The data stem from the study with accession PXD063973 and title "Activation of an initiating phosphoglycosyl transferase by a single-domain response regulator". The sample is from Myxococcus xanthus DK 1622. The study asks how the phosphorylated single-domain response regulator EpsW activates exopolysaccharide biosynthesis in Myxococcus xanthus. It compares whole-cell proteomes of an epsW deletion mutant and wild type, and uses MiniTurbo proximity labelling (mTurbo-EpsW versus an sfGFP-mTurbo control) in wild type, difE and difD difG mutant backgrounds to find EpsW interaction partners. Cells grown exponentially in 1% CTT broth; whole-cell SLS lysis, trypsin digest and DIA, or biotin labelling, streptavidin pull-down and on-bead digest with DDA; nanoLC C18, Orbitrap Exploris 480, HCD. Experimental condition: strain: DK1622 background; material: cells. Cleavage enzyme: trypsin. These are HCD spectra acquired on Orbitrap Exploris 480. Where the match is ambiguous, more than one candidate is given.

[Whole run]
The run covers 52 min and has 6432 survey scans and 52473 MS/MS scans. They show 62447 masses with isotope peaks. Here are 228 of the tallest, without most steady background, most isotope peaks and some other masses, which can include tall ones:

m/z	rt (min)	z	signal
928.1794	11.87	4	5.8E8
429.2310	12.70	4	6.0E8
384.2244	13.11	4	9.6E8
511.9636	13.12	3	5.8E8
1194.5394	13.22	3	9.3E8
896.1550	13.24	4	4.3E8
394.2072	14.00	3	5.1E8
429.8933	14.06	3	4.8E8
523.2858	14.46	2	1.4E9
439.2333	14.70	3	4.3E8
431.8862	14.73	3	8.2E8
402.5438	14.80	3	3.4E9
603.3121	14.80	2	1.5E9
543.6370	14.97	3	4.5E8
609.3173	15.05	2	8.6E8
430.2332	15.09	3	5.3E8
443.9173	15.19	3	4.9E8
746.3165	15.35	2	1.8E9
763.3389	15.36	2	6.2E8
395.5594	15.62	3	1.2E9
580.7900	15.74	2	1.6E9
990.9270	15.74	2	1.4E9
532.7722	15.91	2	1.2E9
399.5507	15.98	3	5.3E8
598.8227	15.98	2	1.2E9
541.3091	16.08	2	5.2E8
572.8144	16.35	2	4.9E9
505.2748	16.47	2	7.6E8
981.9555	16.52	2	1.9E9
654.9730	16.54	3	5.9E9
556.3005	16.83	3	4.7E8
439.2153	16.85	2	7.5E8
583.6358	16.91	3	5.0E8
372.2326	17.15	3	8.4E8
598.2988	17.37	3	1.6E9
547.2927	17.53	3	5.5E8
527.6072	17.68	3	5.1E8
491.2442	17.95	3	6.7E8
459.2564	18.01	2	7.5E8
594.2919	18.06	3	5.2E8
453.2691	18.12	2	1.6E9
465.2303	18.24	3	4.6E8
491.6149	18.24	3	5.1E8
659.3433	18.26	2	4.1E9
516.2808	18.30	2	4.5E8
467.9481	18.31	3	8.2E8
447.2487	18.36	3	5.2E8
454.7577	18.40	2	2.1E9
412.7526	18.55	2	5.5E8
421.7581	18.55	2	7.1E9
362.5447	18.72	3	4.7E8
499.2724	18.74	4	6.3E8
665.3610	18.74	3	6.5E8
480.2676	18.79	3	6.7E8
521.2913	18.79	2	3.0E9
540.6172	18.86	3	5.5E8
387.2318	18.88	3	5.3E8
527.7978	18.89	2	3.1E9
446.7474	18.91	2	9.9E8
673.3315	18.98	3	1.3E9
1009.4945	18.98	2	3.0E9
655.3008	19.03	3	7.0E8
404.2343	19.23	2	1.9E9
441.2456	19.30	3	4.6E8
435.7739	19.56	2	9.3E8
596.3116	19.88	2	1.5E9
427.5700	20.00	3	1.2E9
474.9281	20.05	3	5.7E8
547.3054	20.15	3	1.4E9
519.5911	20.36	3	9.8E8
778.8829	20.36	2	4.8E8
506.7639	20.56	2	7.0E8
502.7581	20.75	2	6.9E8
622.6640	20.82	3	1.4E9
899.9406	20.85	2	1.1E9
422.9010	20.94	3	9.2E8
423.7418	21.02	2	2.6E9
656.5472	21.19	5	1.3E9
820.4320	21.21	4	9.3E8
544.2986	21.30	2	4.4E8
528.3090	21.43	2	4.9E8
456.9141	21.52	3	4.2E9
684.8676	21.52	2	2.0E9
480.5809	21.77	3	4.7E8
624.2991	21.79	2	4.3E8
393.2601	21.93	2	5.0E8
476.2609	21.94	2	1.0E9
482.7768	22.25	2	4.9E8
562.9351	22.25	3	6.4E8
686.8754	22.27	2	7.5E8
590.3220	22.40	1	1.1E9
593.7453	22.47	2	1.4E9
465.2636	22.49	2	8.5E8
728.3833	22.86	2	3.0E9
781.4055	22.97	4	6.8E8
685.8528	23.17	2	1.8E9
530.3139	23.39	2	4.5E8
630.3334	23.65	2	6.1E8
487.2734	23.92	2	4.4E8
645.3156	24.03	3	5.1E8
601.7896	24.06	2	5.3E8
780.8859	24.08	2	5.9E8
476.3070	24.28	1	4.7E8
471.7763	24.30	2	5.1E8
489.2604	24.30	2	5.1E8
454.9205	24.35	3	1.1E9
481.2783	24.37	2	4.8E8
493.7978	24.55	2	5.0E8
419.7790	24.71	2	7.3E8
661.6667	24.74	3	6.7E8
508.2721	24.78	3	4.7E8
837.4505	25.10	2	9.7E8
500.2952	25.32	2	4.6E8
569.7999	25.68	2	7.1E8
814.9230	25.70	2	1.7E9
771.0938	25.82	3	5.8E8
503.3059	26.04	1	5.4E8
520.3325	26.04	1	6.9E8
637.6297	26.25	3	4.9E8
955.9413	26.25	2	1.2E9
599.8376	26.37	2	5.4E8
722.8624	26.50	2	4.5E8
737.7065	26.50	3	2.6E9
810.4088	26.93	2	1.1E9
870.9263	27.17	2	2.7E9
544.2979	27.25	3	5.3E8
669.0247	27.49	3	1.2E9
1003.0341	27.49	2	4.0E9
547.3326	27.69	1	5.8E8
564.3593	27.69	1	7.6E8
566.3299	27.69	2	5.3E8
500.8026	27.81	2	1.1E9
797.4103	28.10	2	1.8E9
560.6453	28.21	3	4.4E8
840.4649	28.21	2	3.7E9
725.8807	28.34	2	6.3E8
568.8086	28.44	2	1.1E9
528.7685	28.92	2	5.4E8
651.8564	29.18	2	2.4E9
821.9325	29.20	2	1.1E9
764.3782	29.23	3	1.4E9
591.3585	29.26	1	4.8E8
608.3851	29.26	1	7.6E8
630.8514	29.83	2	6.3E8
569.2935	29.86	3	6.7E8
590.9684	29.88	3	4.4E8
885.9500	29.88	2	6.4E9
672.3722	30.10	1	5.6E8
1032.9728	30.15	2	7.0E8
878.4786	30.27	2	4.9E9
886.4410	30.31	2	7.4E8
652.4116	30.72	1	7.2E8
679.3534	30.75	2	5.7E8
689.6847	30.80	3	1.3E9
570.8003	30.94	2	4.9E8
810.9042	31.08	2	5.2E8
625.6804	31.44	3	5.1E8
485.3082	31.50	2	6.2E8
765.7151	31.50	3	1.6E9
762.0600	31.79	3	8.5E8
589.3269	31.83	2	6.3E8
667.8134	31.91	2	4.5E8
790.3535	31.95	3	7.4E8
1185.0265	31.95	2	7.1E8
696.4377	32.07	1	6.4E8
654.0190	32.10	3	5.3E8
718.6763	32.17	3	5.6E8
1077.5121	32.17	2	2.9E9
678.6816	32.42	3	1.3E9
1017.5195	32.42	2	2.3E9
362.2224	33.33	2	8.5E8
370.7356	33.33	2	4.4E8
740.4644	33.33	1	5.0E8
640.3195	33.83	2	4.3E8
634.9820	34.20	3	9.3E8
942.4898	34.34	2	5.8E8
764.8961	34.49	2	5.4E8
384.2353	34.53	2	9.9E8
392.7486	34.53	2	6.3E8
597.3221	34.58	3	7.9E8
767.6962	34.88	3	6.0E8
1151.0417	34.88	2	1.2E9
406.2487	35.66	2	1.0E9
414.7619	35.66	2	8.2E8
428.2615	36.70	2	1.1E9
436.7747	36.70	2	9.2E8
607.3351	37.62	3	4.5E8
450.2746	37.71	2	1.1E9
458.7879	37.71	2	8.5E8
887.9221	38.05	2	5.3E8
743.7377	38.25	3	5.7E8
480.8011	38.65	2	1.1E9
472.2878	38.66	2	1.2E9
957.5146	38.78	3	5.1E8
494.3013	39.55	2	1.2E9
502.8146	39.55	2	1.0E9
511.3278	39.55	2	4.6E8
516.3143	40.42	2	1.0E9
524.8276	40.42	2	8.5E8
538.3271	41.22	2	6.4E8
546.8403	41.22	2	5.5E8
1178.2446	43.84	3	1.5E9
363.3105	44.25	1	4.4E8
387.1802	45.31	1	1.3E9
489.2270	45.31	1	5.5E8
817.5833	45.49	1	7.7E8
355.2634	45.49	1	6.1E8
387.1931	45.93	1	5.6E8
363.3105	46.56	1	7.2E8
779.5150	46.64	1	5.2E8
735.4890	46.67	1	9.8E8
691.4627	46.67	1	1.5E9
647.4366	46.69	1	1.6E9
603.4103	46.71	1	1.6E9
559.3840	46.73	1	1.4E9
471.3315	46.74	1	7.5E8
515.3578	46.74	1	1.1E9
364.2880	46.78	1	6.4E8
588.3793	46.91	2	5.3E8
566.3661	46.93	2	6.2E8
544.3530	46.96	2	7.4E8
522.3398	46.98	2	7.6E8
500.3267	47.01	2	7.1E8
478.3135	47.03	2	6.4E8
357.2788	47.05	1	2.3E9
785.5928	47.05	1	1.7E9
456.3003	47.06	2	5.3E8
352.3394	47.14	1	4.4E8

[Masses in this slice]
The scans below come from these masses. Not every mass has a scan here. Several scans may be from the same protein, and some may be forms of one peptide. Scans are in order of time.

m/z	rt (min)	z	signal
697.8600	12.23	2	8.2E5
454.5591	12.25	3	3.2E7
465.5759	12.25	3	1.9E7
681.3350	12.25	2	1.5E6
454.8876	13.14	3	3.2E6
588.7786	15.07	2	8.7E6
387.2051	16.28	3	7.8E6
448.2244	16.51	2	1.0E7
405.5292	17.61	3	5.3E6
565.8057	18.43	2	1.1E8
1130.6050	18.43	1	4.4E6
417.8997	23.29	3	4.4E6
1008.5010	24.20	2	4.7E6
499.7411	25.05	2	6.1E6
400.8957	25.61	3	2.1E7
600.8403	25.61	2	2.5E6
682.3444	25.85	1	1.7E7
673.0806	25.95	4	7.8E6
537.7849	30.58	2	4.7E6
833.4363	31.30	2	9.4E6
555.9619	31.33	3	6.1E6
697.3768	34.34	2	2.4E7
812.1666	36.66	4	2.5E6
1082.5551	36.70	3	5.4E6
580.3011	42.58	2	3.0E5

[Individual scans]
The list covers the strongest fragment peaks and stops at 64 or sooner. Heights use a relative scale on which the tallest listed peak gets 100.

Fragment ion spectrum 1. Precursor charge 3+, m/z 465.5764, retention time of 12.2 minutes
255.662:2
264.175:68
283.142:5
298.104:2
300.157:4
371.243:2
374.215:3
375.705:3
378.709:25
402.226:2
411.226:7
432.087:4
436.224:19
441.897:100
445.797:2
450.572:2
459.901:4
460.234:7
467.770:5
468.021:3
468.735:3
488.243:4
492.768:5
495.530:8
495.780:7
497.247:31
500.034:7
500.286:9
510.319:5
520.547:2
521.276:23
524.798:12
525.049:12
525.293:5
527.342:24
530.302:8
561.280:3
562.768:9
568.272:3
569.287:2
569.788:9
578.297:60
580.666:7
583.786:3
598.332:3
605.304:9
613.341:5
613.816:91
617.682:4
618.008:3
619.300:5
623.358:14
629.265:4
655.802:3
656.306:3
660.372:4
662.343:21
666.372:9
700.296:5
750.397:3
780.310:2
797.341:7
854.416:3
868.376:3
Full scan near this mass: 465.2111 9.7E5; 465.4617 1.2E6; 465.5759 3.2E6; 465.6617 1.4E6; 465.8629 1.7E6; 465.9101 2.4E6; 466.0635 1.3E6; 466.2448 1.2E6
Candidates, best first:
1. APANGLDNDPVRR	99%
From: FHA domain protein (MXAN_3104, Q1D7R6)
Ion assignments: y4-NH3++ at 255.662, y4++ at 264.175, PAN internal at 283.142, y6++ at 378.709, y7++ at 436.224, y12+++ at 441.897, precursor-NH3+++ at 459.901, precursor-NH3+++ isotope at 460.234, y8++ at 492.768, y4-NH3 at 510.319, y9++ at 521.276, y4 at 527.342, PANGLD internal at 568.272, y10-H2O++ at 569.287, y10-NH3++ at 569.788, y10++ at 578.297, y11-NH3++ at 605.304, y11++ at 613.816, y12++ at 662.343, y7-NH3 at 854.416, b9 at 868.376

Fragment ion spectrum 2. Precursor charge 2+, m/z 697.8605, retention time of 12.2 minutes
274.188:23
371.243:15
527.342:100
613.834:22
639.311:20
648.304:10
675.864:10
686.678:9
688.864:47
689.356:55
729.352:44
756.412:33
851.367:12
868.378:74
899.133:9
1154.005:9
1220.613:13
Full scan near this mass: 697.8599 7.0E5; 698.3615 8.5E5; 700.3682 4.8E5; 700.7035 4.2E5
Candidates, best first:
1. APANGLDNDPVRR	90%
From: FHA domain protein (MXAN_3104, Q1D7R6)
Ion assignments: y4 at 527.342, b7 at 639.311, y6 at 756.412, b9 at 868.378, b12 at 1220.613

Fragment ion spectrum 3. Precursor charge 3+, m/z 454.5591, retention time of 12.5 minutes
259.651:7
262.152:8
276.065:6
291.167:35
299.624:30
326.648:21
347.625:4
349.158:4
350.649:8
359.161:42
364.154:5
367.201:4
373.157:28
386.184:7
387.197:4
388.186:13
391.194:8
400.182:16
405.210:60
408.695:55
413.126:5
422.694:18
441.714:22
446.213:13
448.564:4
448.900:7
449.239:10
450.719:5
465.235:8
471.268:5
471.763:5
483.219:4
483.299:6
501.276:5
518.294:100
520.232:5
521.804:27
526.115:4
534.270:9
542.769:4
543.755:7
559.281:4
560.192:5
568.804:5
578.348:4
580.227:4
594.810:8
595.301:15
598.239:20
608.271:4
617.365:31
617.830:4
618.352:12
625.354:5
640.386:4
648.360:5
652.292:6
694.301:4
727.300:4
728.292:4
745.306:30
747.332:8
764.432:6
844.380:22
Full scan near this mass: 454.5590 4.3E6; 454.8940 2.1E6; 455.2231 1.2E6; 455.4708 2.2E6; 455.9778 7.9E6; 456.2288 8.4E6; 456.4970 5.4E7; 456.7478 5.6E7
Candidates, best first:
1. GKHC[+57.0215]DFVINSGK	99%
From: FHA domain protein (MXAN_3104, Q1D7R6)
Ion assignments: y5++ at 259.651, C[+57.0215]D internal at 276.065, y3 at 291.167, b5++ at 299.624, b6-H2O++ at 364.154, b6++ at 373.157, y4-H2O at 387.197, y4-NH3 at 388.186, y4 at 405.210, HC[+57.0215]D internal at 413.126, b7++ at 422.694, precursor-H2O+++ at 448.564, precursor-H2O+++ isotope at 448.900, precursor-H2O+++ 2nd isotope at 449.239, b4 at 483.219, y5-NH3 at 501.276, y5 at 518.294, HC[+57.0215]DF internal at 560.192, b5-H2O at 580.227, b5 at 598.239, y6 at 617.365, b6-H2O at 727.300, b6-NH3 at 728.292, b6 at 745.306, y7 at 764.432, b7 at 844.380

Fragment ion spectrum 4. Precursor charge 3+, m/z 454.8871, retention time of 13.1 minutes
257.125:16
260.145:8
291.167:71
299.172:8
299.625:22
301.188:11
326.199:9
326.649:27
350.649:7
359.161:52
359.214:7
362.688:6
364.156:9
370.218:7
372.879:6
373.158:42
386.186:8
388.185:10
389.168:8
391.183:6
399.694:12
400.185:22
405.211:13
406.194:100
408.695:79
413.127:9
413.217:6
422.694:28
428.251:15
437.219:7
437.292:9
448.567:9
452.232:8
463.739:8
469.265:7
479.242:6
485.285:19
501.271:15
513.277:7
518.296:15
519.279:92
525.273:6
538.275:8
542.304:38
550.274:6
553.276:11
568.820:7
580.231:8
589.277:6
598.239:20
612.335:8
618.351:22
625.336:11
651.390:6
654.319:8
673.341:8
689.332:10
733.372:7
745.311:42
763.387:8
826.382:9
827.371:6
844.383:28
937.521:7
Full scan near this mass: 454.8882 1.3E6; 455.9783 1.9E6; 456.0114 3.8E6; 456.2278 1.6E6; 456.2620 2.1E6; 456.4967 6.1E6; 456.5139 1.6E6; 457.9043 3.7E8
Relative to scan 3, this peptide measures about 0.98 Da heavier. Shared peaks include scan 3's b5, b5++, b6, b6++, b7, b7++ and y3. Moved by the same mass, divided by the ion's charge: scan 3's y4 to 406.194, y5 to 519.279, y5++ to 260.145, y6 to 618.351.
Candidates, best first:
1. GKHC[+57.0215]DFVIN[+0.9840]SGK	99%
From: FHA domain protein (MXAN_3104, Q1D7R6)
Ion assignments: y5++ at 260.145, y3 at 291.167, b5++ at 299.625, b6-H2O++ at 364.156, b6++ at 373.158, y4-H2O at 388.185, y4-NH3 at 389.168, y4 at 406.194, HC[+57.0215]D internal at 413.127, b7++ at 422.694, b8++ at 479.242, y5-H2O at 501.271, y5 at 519.279, b5-H2O at 580.231, y10++ at 589.277, b5 at 598.239, y6 at 618.351, b6 at 745.311, b7-H2O at 826.382, b7 at 844.383

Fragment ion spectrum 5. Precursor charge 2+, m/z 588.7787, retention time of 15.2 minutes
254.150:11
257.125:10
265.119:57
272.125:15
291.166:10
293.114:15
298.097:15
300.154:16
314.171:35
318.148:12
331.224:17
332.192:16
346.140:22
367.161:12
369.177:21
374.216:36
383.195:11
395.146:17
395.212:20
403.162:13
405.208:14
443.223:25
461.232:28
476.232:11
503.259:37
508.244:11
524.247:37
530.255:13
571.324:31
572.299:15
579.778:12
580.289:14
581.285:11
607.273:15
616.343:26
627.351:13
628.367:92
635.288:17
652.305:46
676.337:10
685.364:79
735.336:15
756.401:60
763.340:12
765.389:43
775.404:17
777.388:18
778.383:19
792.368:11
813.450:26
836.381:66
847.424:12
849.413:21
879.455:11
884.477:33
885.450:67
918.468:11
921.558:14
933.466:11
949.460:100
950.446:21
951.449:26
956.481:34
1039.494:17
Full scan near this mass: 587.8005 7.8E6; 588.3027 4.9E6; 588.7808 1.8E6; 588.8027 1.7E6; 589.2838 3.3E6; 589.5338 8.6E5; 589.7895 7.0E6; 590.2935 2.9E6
Relative to scan 3, the neutral mass is about 185.11 Da lighter. Recurring here: scan 3's y3 and y4. Shifted by that mass: scan 3's b4 to 298.097 (b2 here).
Candidates, best first:
1. HC[+57.0215]DFVINSGK	90%
From: FHA domain protein (MXAN_3104, Q1D7R6)
Ion assignments: y3 at 291.166, b2 at 298.097, y4 at 405.208, y8 at 879.455, y9 at 1039.494

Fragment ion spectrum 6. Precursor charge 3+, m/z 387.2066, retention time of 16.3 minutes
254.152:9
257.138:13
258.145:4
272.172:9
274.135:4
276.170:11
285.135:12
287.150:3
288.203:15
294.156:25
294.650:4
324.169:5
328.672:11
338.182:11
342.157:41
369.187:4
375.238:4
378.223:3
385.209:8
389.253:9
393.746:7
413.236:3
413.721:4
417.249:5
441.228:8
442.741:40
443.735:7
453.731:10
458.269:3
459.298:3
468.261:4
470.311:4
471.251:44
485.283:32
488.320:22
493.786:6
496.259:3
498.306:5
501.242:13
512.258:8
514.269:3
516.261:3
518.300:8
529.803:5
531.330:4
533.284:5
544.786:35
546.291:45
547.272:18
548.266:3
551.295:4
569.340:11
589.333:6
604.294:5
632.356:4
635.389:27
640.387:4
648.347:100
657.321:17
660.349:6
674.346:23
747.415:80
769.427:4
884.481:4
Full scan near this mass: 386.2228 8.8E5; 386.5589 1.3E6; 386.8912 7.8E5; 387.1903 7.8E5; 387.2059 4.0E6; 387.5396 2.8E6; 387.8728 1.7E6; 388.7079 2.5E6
Candidates, best first:
1. AFGHVYVNRP	99%
From: Glycosyl transferase, group 2 family protein (MXAN_2359, Q1D9U4)
Ion assignments: y2 at 272.172, GHV internal at 294.156, FGH internal at 342.157, y3-NH3 at 369.187, y7++ at 442.741, y4-NH3 at 468.261, y8++ at 471.251, y4 at 485.283, b5 at 512.258, YVNR internal at 533.284, y9++ at 544.786, y5 at 648.347, b6-H2O at 657.321, y6 at 747.415, y7 at 884.481

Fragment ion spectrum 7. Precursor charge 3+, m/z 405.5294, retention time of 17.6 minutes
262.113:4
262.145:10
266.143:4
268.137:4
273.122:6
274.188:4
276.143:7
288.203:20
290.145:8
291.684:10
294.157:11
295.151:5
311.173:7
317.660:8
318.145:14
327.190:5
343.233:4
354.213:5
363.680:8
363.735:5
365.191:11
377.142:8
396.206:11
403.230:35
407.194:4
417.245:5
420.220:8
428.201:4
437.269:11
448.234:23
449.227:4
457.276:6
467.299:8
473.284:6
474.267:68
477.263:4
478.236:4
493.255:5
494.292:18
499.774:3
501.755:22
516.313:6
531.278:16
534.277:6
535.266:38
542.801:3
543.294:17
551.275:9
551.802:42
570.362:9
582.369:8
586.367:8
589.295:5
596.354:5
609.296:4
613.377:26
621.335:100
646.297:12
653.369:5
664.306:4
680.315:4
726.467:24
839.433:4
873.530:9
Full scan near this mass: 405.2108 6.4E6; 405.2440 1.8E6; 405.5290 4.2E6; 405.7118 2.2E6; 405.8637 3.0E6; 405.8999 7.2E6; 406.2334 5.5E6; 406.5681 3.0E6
Candidates, best first:
1. GVHAWESC[+57.0215]LR	99%
From: Ser/Thr protein phosphatase family protein (MXAN_6105, Q1CZD3)
Ion assignments: y4++ at 268.137, b5++ at 276.143, y2 at 288.203, b3 at 294.157, b4 at 365.191, y3 at 448.234, y4 at 535.266, b5 at 551.275, y5-H2O at 646.297, y5 at 664.306, b6 at 680.315
Probably mixed in: LDNFINRPVK [z=3] - y3 at 343.233, y5 at 613.377, y6 at 726.467, y7 at 873.530

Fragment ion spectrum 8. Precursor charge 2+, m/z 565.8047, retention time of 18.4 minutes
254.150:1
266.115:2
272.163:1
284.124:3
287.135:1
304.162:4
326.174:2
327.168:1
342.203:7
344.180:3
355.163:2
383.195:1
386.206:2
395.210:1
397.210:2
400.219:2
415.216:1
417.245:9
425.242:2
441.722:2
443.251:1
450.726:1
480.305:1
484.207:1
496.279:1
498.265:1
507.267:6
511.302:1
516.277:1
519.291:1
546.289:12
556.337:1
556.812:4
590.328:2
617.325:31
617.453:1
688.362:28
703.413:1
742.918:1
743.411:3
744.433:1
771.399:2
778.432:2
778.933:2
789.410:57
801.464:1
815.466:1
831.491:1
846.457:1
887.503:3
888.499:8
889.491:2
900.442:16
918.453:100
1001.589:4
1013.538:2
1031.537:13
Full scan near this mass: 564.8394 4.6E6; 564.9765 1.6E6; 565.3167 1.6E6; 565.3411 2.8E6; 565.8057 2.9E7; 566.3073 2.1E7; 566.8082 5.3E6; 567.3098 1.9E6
Candidates, best first:
1. VLETAAELER	99%
From: FHA domain protein (MXAN_3104, Q1D7R6)
Ion assignments: y2-NH3 at 287.135, y2 at 304.162, LET-H2O internal at 326.174, b3 at 342.203, LET internal at 344.180, y7-H2O++ at 386.206, y7++ at 395.210, y3-NH3 at 400.219, LETA internal at 415.216, y3 at 417.245, b4-H2O at 425.242, b4 at 443.251, y8-H2O++ at 450.726, b5-H2O at 496.279, y9-H2O++ at 507.267, y9++ at 516.277, y4 at 546.289, y5 at 617.325, y6 at 688.362, y7-H2O at 771.399, y7 at 789.410, y8-H2O at 900.442, y8 at 918.453, y9 at 1031.537

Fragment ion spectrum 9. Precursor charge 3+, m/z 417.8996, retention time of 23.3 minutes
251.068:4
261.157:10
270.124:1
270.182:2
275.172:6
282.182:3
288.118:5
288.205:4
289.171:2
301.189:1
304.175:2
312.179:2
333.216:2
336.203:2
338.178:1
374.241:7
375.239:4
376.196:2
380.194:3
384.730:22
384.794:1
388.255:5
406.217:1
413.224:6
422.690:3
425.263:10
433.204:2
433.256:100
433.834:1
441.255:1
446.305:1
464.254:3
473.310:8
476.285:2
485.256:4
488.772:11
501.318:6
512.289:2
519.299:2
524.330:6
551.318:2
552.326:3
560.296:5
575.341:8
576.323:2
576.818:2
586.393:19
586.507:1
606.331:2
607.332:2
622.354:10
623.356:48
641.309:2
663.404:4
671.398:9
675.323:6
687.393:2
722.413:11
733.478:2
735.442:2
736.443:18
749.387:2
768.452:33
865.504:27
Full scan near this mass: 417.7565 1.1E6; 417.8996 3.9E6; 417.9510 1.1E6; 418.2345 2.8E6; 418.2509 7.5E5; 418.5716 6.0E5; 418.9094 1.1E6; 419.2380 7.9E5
Candidates, best first:
1. VSAEPPFVHLR	99%
From: Glyoxalase family protein (MXAN_6123, Q1CZB5)
Ion assignments: SAE internal at 288.118, y2 at 288.205, y5++ at 336.203, y6++ at 384.730, y3 at 425.263, y7++ at 433.256, y8-H2O++ at 488.772, y4 at 524.330, y10++ at 576.818, y5 at 671.398, y6 at 768.452, y7 at 865.504

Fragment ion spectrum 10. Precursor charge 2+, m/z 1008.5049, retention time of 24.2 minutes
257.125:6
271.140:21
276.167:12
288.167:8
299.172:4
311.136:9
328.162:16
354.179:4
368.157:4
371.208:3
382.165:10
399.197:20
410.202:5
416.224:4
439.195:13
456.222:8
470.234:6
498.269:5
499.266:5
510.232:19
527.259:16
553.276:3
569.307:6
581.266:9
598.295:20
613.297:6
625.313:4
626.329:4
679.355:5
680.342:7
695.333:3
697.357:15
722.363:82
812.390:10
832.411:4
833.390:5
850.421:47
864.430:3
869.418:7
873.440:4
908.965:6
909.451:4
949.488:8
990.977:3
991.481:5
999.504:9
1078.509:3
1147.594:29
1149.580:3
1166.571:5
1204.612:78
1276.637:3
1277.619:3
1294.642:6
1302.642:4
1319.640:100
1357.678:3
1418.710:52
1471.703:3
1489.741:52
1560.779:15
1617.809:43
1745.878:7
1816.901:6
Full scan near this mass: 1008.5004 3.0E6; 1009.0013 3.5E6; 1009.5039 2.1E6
Candidates, best first:
1. AQAQGAAVDGPTVQPWYTR	99%
From: Glyoxalase family protein (MXAN_6123, Q1CZB5)
Ion assignments: AQG internal at 257.125, b3 at 271.140, y2 at 276.167, GAAV internal at 299.172, QAQ internal at 328.162, b4 at 399.197, b5-NH3 at 439.195, b5 at 456.222, a6 at 499.266, b6-NH3 at 510.232, b6 at 527.259, b7-NH3 at 581.266, b7 at 598.295, y4 at 625.313, b8-H2O at 679.355, b8-NH3 at 680.342, b8 at 697.357, y5 at 722.363, b9 at 812.390, y6-H2O at 832.411, y6-NH3 at 833.390, y6 at 850.421, y16-H2O++ at 864.430, b10 at 869.418, y16++ at 873.440, y17++ at 908.965, y7 at 949.488, precursor-H2O++ at 999.504, y9 at 1147.594, b13 at 1166.571, y10 at 1204.612, b14-H2O at 1276.637, b14-NH3 at 1277.619, b14 at 1294.642, y11 at 1319.640, y12 at 1418.710, y13 at 1489.741, y14 at 1560.779, y15 at 1617.809, y16 at 1745.878, y17 at 1816.901

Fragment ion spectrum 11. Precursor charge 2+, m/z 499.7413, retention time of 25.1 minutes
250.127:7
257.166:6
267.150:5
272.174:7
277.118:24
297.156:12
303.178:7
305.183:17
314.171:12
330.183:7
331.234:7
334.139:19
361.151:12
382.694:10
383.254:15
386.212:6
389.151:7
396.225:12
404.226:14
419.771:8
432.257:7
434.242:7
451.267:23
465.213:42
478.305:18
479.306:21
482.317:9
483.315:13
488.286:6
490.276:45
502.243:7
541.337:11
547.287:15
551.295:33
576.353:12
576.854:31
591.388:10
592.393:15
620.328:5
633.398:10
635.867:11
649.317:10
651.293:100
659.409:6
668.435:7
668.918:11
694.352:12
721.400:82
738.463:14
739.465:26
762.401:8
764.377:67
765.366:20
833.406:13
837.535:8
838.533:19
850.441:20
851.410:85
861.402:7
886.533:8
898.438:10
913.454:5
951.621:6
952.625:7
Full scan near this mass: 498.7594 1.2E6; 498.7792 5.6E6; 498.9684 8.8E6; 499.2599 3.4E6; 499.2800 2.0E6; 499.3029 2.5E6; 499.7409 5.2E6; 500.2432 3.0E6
Candidates, best first:
1. FSIWC[+57.0215]GTK	99%
From: Ser/Thr protein phosphatase family protein (MXAN_6105, Q1CZD3)
Ion assignments: y3 at 305.183, b3-H2O at 330.183, y6++ at 382.694, y4 at 465.213, y5 at 651.293, y6 at 764.377, y7-H2O at 833.406, y7 at 851.410
Probably mixed in: FEGLFTGAR [z=2] - b2 at 277.118, y3 at 303.178, b3 at 334.139, y4 at 404.226, y5 at 551.295, y7 at 721.400, y8 at 850.441

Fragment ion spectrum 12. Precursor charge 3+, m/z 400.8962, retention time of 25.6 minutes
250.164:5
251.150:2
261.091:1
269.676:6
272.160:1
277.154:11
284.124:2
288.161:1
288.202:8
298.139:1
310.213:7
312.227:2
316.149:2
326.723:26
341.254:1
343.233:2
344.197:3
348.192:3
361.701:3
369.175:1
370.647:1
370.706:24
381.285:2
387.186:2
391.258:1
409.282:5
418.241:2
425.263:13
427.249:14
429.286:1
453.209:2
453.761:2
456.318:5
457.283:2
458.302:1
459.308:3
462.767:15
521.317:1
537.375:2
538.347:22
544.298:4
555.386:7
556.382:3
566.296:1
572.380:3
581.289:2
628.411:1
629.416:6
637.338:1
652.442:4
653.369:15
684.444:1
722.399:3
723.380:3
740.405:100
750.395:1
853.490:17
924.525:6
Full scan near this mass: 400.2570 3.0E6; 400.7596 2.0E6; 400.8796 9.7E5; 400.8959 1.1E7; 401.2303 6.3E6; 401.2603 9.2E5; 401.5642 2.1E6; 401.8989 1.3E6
Candidates, best first:
1. LYAISDLHLR	99%
From: Ser/Thr protein phosphatase family protein (MXAN_6105, Q1CZD3)
Ion assignments: LH internal at 251.150, y4++ at 269.676, AIS internal at 272.160, b2 at 277.154, y2 at 288.202, ISD-H2O internal at 298.139, ISD internal at 316.149, b3 at 348.192, y6-H2O++ at 361.701, y6++ at 370.706, AISD internal at 387.186, y7-H2O++ at 418.241, y3 at 425.263, y7++ at 427.249, SDLH internal at 453.209, y8-H2O++ at 453.761, y8++ at 462.767, y4-NH3 at 521.317, y4 at 538.347, y9++ at 544.298, y5 at 653.369, y6-H2O at 722.399, y6-NH3 at 723.380, y6 at 740.405, y7 at 853.490, y8 at 924.525

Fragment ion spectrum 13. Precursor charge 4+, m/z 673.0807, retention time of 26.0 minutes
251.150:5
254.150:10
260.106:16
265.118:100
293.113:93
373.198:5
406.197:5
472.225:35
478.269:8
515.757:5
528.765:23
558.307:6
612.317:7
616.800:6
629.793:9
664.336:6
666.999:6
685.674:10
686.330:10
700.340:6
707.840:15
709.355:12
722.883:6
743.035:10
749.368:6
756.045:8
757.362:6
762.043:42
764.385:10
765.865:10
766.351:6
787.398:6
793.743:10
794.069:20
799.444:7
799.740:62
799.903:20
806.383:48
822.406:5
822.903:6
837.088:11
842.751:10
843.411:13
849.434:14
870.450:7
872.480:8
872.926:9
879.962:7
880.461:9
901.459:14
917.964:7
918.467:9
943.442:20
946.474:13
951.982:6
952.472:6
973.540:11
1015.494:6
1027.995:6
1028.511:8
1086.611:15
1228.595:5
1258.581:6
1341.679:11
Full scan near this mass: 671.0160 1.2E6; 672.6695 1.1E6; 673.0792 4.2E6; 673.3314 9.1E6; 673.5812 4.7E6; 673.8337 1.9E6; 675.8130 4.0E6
Candidates, best first:
1. YELGTAYGHVALGVSDIHGTC[+57.0215]EAIR	99%
From: lactoylglutathione lyase (gloA, Q1DF23)
Ion assignments: IH internal at 251.150, a2 at 265.118, b2 at 293.113, b3 at 406.197, y8++ at 472.225, y9++ at 528.765, y17+++ at 612.317, y11++ at 629.793, y19+++ at 685.674, y13++ at 707.840, y20+++ at 709.355, y21+++ at 743.035, y6 at 749.368, y22+++ at 762.043, y14++ at 764.385, y23+++ at 799.740, y15++ at 799.903, y7 at 806.383, y24+++ at 842.751, y16++ at 849.434, y17++ at 917.964, y17++ isotope at 918.467, y8 at 943.442, y18++ at 946.474, y19++ at 1027.995, y11 at 1258.581

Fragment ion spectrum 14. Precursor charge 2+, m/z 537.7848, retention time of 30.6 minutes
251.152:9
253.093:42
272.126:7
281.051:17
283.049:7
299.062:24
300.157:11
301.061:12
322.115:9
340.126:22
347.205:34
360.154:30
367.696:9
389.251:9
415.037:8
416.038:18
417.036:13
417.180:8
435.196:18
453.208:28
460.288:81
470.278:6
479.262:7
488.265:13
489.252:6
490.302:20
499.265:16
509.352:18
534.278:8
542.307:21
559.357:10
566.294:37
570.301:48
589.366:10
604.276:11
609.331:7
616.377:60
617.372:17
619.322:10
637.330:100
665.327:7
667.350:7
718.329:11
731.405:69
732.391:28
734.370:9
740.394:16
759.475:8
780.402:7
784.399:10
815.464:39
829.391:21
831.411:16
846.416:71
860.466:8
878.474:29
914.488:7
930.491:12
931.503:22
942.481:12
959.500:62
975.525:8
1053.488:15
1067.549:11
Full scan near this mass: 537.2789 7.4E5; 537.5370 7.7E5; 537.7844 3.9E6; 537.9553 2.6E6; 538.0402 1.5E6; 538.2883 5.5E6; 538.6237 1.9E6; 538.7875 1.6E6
Candidates, best first: not identified
Part of the spectrum fits: DHSIIAPFDGVITAR [z=3] - b2 at 253.093, b3 at 340.126, y3 at 347.205, b4 at 453.208, y4 at 460.288, y5 at 559.357, b5 at 566.294, y6 at 616.377, b6 at 637.330, y7 at 731.405, y8 at 878.474, y9 at 975.525

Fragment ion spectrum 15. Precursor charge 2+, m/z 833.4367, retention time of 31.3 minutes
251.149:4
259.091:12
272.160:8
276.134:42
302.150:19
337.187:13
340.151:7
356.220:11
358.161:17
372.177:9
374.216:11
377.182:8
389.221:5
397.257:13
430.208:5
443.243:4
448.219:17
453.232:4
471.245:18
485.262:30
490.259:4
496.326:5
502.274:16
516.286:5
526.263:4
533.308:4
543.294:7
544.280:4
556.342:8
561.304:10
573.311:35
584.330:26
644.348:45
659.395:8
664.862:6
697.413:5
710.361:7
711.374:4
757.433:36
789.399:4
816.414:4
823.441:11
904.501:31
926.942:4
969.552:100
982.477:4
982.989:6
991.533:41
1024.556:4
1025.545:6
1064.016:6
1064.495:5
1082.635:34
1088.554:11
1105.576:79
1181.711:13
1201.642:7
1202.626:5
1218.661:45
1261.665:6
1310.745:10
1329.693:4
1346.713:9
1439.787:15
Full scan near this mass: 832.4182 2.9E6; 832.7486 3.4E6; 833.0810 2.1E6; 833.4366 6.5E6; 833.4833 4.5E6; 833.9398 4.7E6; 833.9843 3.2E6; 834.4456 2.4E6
Candidates, best first:
1. ATFQLNSFLAAQQAR	99%
From: Geranylgeranyl diphosphate synthase (crtE, Q1D3G3)
Ion assignments: FQ internal at 276.134, b3-H2O at 302.150, y3 at 374.216, TFQ internal at 377.182, FQL internal at 389.221, b4-H2O at 430.208, b4 at 448.219, y4 at 502.274, a5 at 533.308, b5-H2O at 543.294, b5-NH3 at 544.280, b5 at 561.304, y5 at 573.311, y6 at 644.348, y12-H2O++ at 664.862, y7 at 757.433, y8 at 904.501, y9 at 991.533, y10-NH3 at 1088.554, y10 at 1105.576, y11-NH3 at 1201.642, y11 at 1218.661, y12-NH3 at 1329.693, y12 at 1346.713
Probably mixed in: LIEEVLPNVYVHLK [z=2] - b3 at 356.220, y3 at 397.257, b4 at 485.262, y4 at 496.326, b5 at 584.330, b6 at 697.413, y8 at 969.552, y9 at 1082.635, y10 at 1181.711, y11 at 1310.745, y12 at 1439.787

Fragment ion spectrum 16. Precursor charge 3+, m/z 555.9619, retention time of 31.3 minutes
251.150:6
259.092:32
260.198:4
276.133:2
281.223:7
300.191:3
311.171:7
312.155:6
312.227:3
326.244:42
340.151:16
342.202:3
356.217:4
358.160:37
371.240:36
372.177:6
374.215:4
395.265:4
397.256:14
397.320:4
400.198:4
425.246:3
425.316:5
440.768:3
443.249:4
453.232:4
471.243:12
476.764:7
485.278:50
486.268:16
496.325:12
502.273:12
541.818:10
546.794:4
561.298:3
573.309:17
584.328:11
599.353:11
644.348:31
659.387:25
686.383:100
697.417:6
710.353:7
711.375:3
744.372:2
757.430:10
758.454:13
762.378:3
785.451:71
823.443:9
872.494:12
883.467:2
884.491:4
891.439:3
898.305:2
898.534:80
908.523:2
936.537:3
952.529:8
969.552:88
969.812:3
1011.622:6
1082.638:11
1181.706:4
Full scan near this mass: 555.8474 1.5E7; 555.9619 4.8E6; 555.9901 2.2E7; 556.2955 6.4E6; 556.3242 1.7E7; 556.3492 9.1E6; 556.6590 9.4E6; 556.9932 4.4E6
Same neutral mass as scan 15, at another charge and at about the same time. Recurring here: scan 15's b5, y3, y4, y5, y6 and y7.
Candidates, best first:
1. ATFQLNSFLAAQQAR	90%
From: Geranylgeranyl diphosphate synthase (crtE, Q1D3G3)
Ion assignments: y3 at 374.215, y4 at 502.273, b5 at 561.298, y5 at 573.309, y6 at 644.348, b7-H2O at 744.372, y7 at 757.430, b7 at 762.378, b8-H2O at 891.439
Probably mixed in: LIEEVLPNVYVHLK [z=3] - y2 at 260.198, b3 at 356.217, y3 at 397.256, y4 at 496.325, b5 at 584.328, y5 at 659.387, b6 at 697.417, y6 at 758.454, y7 at 872.494, y8 at 969.552, y9 at 1082.638, y10 at 1181.706

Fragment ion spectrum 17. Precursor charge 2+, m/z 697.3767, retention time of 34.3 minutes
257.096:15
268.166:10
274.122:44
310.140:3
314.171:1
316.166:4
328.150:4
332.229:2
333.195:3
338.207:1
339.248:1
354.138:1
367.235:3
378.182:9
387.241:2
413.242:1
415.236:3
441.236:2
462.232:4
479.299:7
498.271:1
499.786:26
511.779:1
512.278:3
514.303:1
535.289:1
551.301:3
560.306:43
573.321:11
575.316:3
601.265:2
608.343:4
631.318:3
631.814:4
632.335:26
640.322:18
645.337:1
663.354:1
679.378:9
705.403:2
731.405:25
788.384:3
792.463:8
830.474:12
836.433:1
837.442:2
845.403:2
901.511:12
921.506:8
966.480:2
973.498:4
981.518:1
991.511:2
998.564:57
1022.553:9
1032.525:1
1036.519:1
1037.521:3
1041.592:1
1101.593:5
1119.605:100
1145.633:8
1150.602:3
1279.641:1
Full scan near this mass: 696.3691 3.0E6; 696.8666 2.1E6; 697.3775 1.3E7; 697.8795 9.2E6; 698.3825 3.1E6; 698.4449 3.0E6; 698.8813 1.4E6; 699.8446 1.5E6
Candidates, best first:
1. FTFPAVVGLEASR	99%
From: Geranylgeranyl diphosphate synthase (crtE, Q1D3G3)
Ion assignments: PAV internal at 268.166, LEA internal at 314.171, y3-NH3 at 316.166, PAVV internal at 367.235, b3-H2O at 378.182, FPAV internal at 415.236, y4 at 462.232, y10++ at 499.786, y11++ at 573.321, y5 at 575.316, y6 at 632.335, b6-H2O at 645.337, b6 at 663.354, y7 at 731.405, y8 at 830.474, y9 at 901.511, y10 at 998.564, y11 at 1145.633

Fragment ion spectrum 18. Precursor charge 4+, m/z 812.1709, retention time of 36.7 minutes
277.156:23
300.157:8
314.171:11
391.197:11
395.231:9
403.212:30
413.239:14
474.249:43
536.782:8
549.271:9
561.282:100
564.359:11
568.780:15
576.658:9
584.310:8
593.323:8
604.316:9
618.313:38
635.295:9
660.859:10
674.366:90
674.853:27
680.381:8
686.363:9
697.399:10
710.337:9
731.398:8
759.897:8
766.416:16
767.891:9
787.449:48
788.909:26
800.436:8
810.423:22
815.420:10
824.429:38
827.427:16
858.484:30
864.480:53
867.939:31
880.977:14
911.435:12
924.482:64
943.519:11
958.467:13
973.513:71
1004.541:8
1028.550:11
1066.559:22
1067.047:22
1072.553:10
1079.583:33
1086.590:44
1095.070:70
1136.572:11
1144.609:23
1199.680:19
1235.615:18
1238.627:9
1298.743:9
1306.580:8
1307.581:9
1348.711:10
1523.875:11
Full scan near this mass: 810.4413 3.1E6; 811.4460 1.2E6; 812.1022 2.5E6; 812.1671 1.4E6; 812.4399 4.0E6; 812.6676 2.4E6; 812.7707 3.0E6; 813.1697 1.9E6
Candidates, best first:
1. ELAVASGAAGMVGGQVLDTAEDRPSALDYLIR	90%
From: Geranylgeranyl diphosphate synthase (crtE, Q1D3G3)
Ion assignments: ALD internal at 300.157, b3 at 314.171, b4-H2O at 395.231, b4 at 413.239, y4 at 564.359, y13++ at 759.897, y14++ at 810.423, b10 at 827.427, y15++ at 867.939, y16++ at 924.482, b11 at 958.467, y19++ at 1066.559, y20++ at 1095.070, y21++ at 1144.609, y23++ at 1238.627
Probably mixed in: YLSGQPHQPQVLLDALISAPMR [z=3] - b2 at 277.156, y3 at 403.212, y4 at 474.249, b5 at 549.271, y5 at 561.282, y6 at 674.366, y7 at 787.449, y8 at 858.484, b8 at 911.435, y9 at 973.513, y11 at 1199.680, b11 at 1235.615, y12 at 1298.743, b12 at 1348.711

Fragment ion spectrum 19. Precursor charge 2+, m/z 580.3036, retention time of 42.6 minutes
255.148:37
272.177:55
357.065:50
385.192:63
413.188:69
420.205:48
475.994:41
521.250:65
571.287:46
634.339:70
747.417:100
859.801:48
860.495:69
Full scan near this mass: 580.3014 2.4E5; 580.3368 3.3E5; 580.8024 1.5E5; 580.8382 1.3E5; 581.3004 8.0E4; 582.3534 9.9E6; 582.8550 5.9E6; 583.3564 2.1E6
Candidates, best first: no confident match

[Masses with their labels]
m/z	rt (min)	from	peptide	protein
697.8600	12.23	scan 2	APANGLDNDPVRR	FHA domain protein (Q1D7R6)
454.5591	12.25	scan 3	GKHC[+57.0215]DFVINSGK	FHA domain protein (Q1D7R6)
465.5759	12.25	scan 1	APANGLDNDPVRR	FHA domain protein (Q1D7R6)
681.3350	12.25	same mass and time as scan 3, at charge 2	GKHC[+57.0215]DFVINSGK	FHA domain protein (Q1D7R6)
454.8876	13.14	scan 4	GKHC[+57.0215]DFVIN[+0.9840]SGK	FHA domain protein (Q1D7R6)
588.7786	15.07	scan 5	HC[+57.0215]DFVINSGK	FHA domain protein (Q1D7R6)
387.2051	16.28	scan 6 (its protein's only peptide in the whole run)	AFGHVYVNRP	Glycosyl transferase, group 2 family protein (Q1D9U4) (rests on one peptide)
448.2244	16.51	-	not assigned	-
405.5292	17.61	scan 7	GVHAWESC[+57.0215]LR	Ser/Thr protein phosphatase family protein (Q1CZD3)
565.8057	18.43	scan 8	VLETAAELER	FHA domain protein (Q1D7R6)
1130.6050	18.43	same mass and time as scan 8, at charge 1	VLETAAELER	FHA domain protein (Q1D7R6)
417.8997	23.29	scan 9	VSAEPPFVHLR	Glyoxalase family protein (Q1CZB5)
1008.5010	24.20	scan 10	AQAQGAAVDGPTVQPWYTR	Glyoxalase family protein (Q1CZB5)
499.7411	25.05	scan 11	FSIWC[+57.0215]GTK	Ser/Thr protein phosphatase family protein (Q1CZD3)
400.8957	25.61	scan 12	LYAISDLHLR	Ser/Thr protein phosphatase family protein (Q1CZD3)
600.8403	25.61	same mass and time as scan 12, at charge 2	LYAISDLHLR	Ser/Thr protein phosphatase family protein (Q1CZD3)
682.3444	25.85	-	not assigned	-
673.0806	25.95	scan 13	YELGTAYGHVALGVSDIHGTC[+57.0215]EAIR	gloA
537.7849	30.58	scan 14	not assigned	-
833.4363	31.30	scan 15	ATFQLNSFLAAQQAR	crtE
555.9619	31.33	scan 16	ATFQLNSFLAAQQAR	crtE
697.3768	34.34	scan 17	FTFPAVVGLEASR	crtE
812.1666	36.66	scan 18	ELAVASGAAGMVGGQVLDTAEDRPSALDYLIR	crtE
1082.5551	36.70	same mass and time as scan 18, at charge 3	ELAVASGAAGMVGGQVLDTAEDRPSALDYLIR	crtE
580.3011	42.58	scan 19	not assigned	-

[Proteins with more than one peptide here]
- Scans 1, 2, 3, 4, 5 and 8: 4 peptides of FHA domain protein (MXAN_3104, Q1D7R6). These scans cover residues 113-125, 131-140 and 221-232 of its 288 residues.
- Scans 7, 11 and 12: 3 peptides of Ser/Thr protein phosphatase family protein (MXAN_6105, Q1CZD3). These scans cover residues 3-12, 205-212 and 259-268 of its 276 residues.
- Scans 9 and 10: 2 peptides of Glyoxalase family protein (MXAN_6123, Q1CZB5). These scans cover residues 28-38 and 83-101 of its 119 residues.
- Scans 15, 16, 17 and 18: 3 peptides of Geranylgeranyl diphosphate synthase (crtE, Q1D3G3). These scans cover residues 2-16, 147-178 and 249-261 of its 297 residues.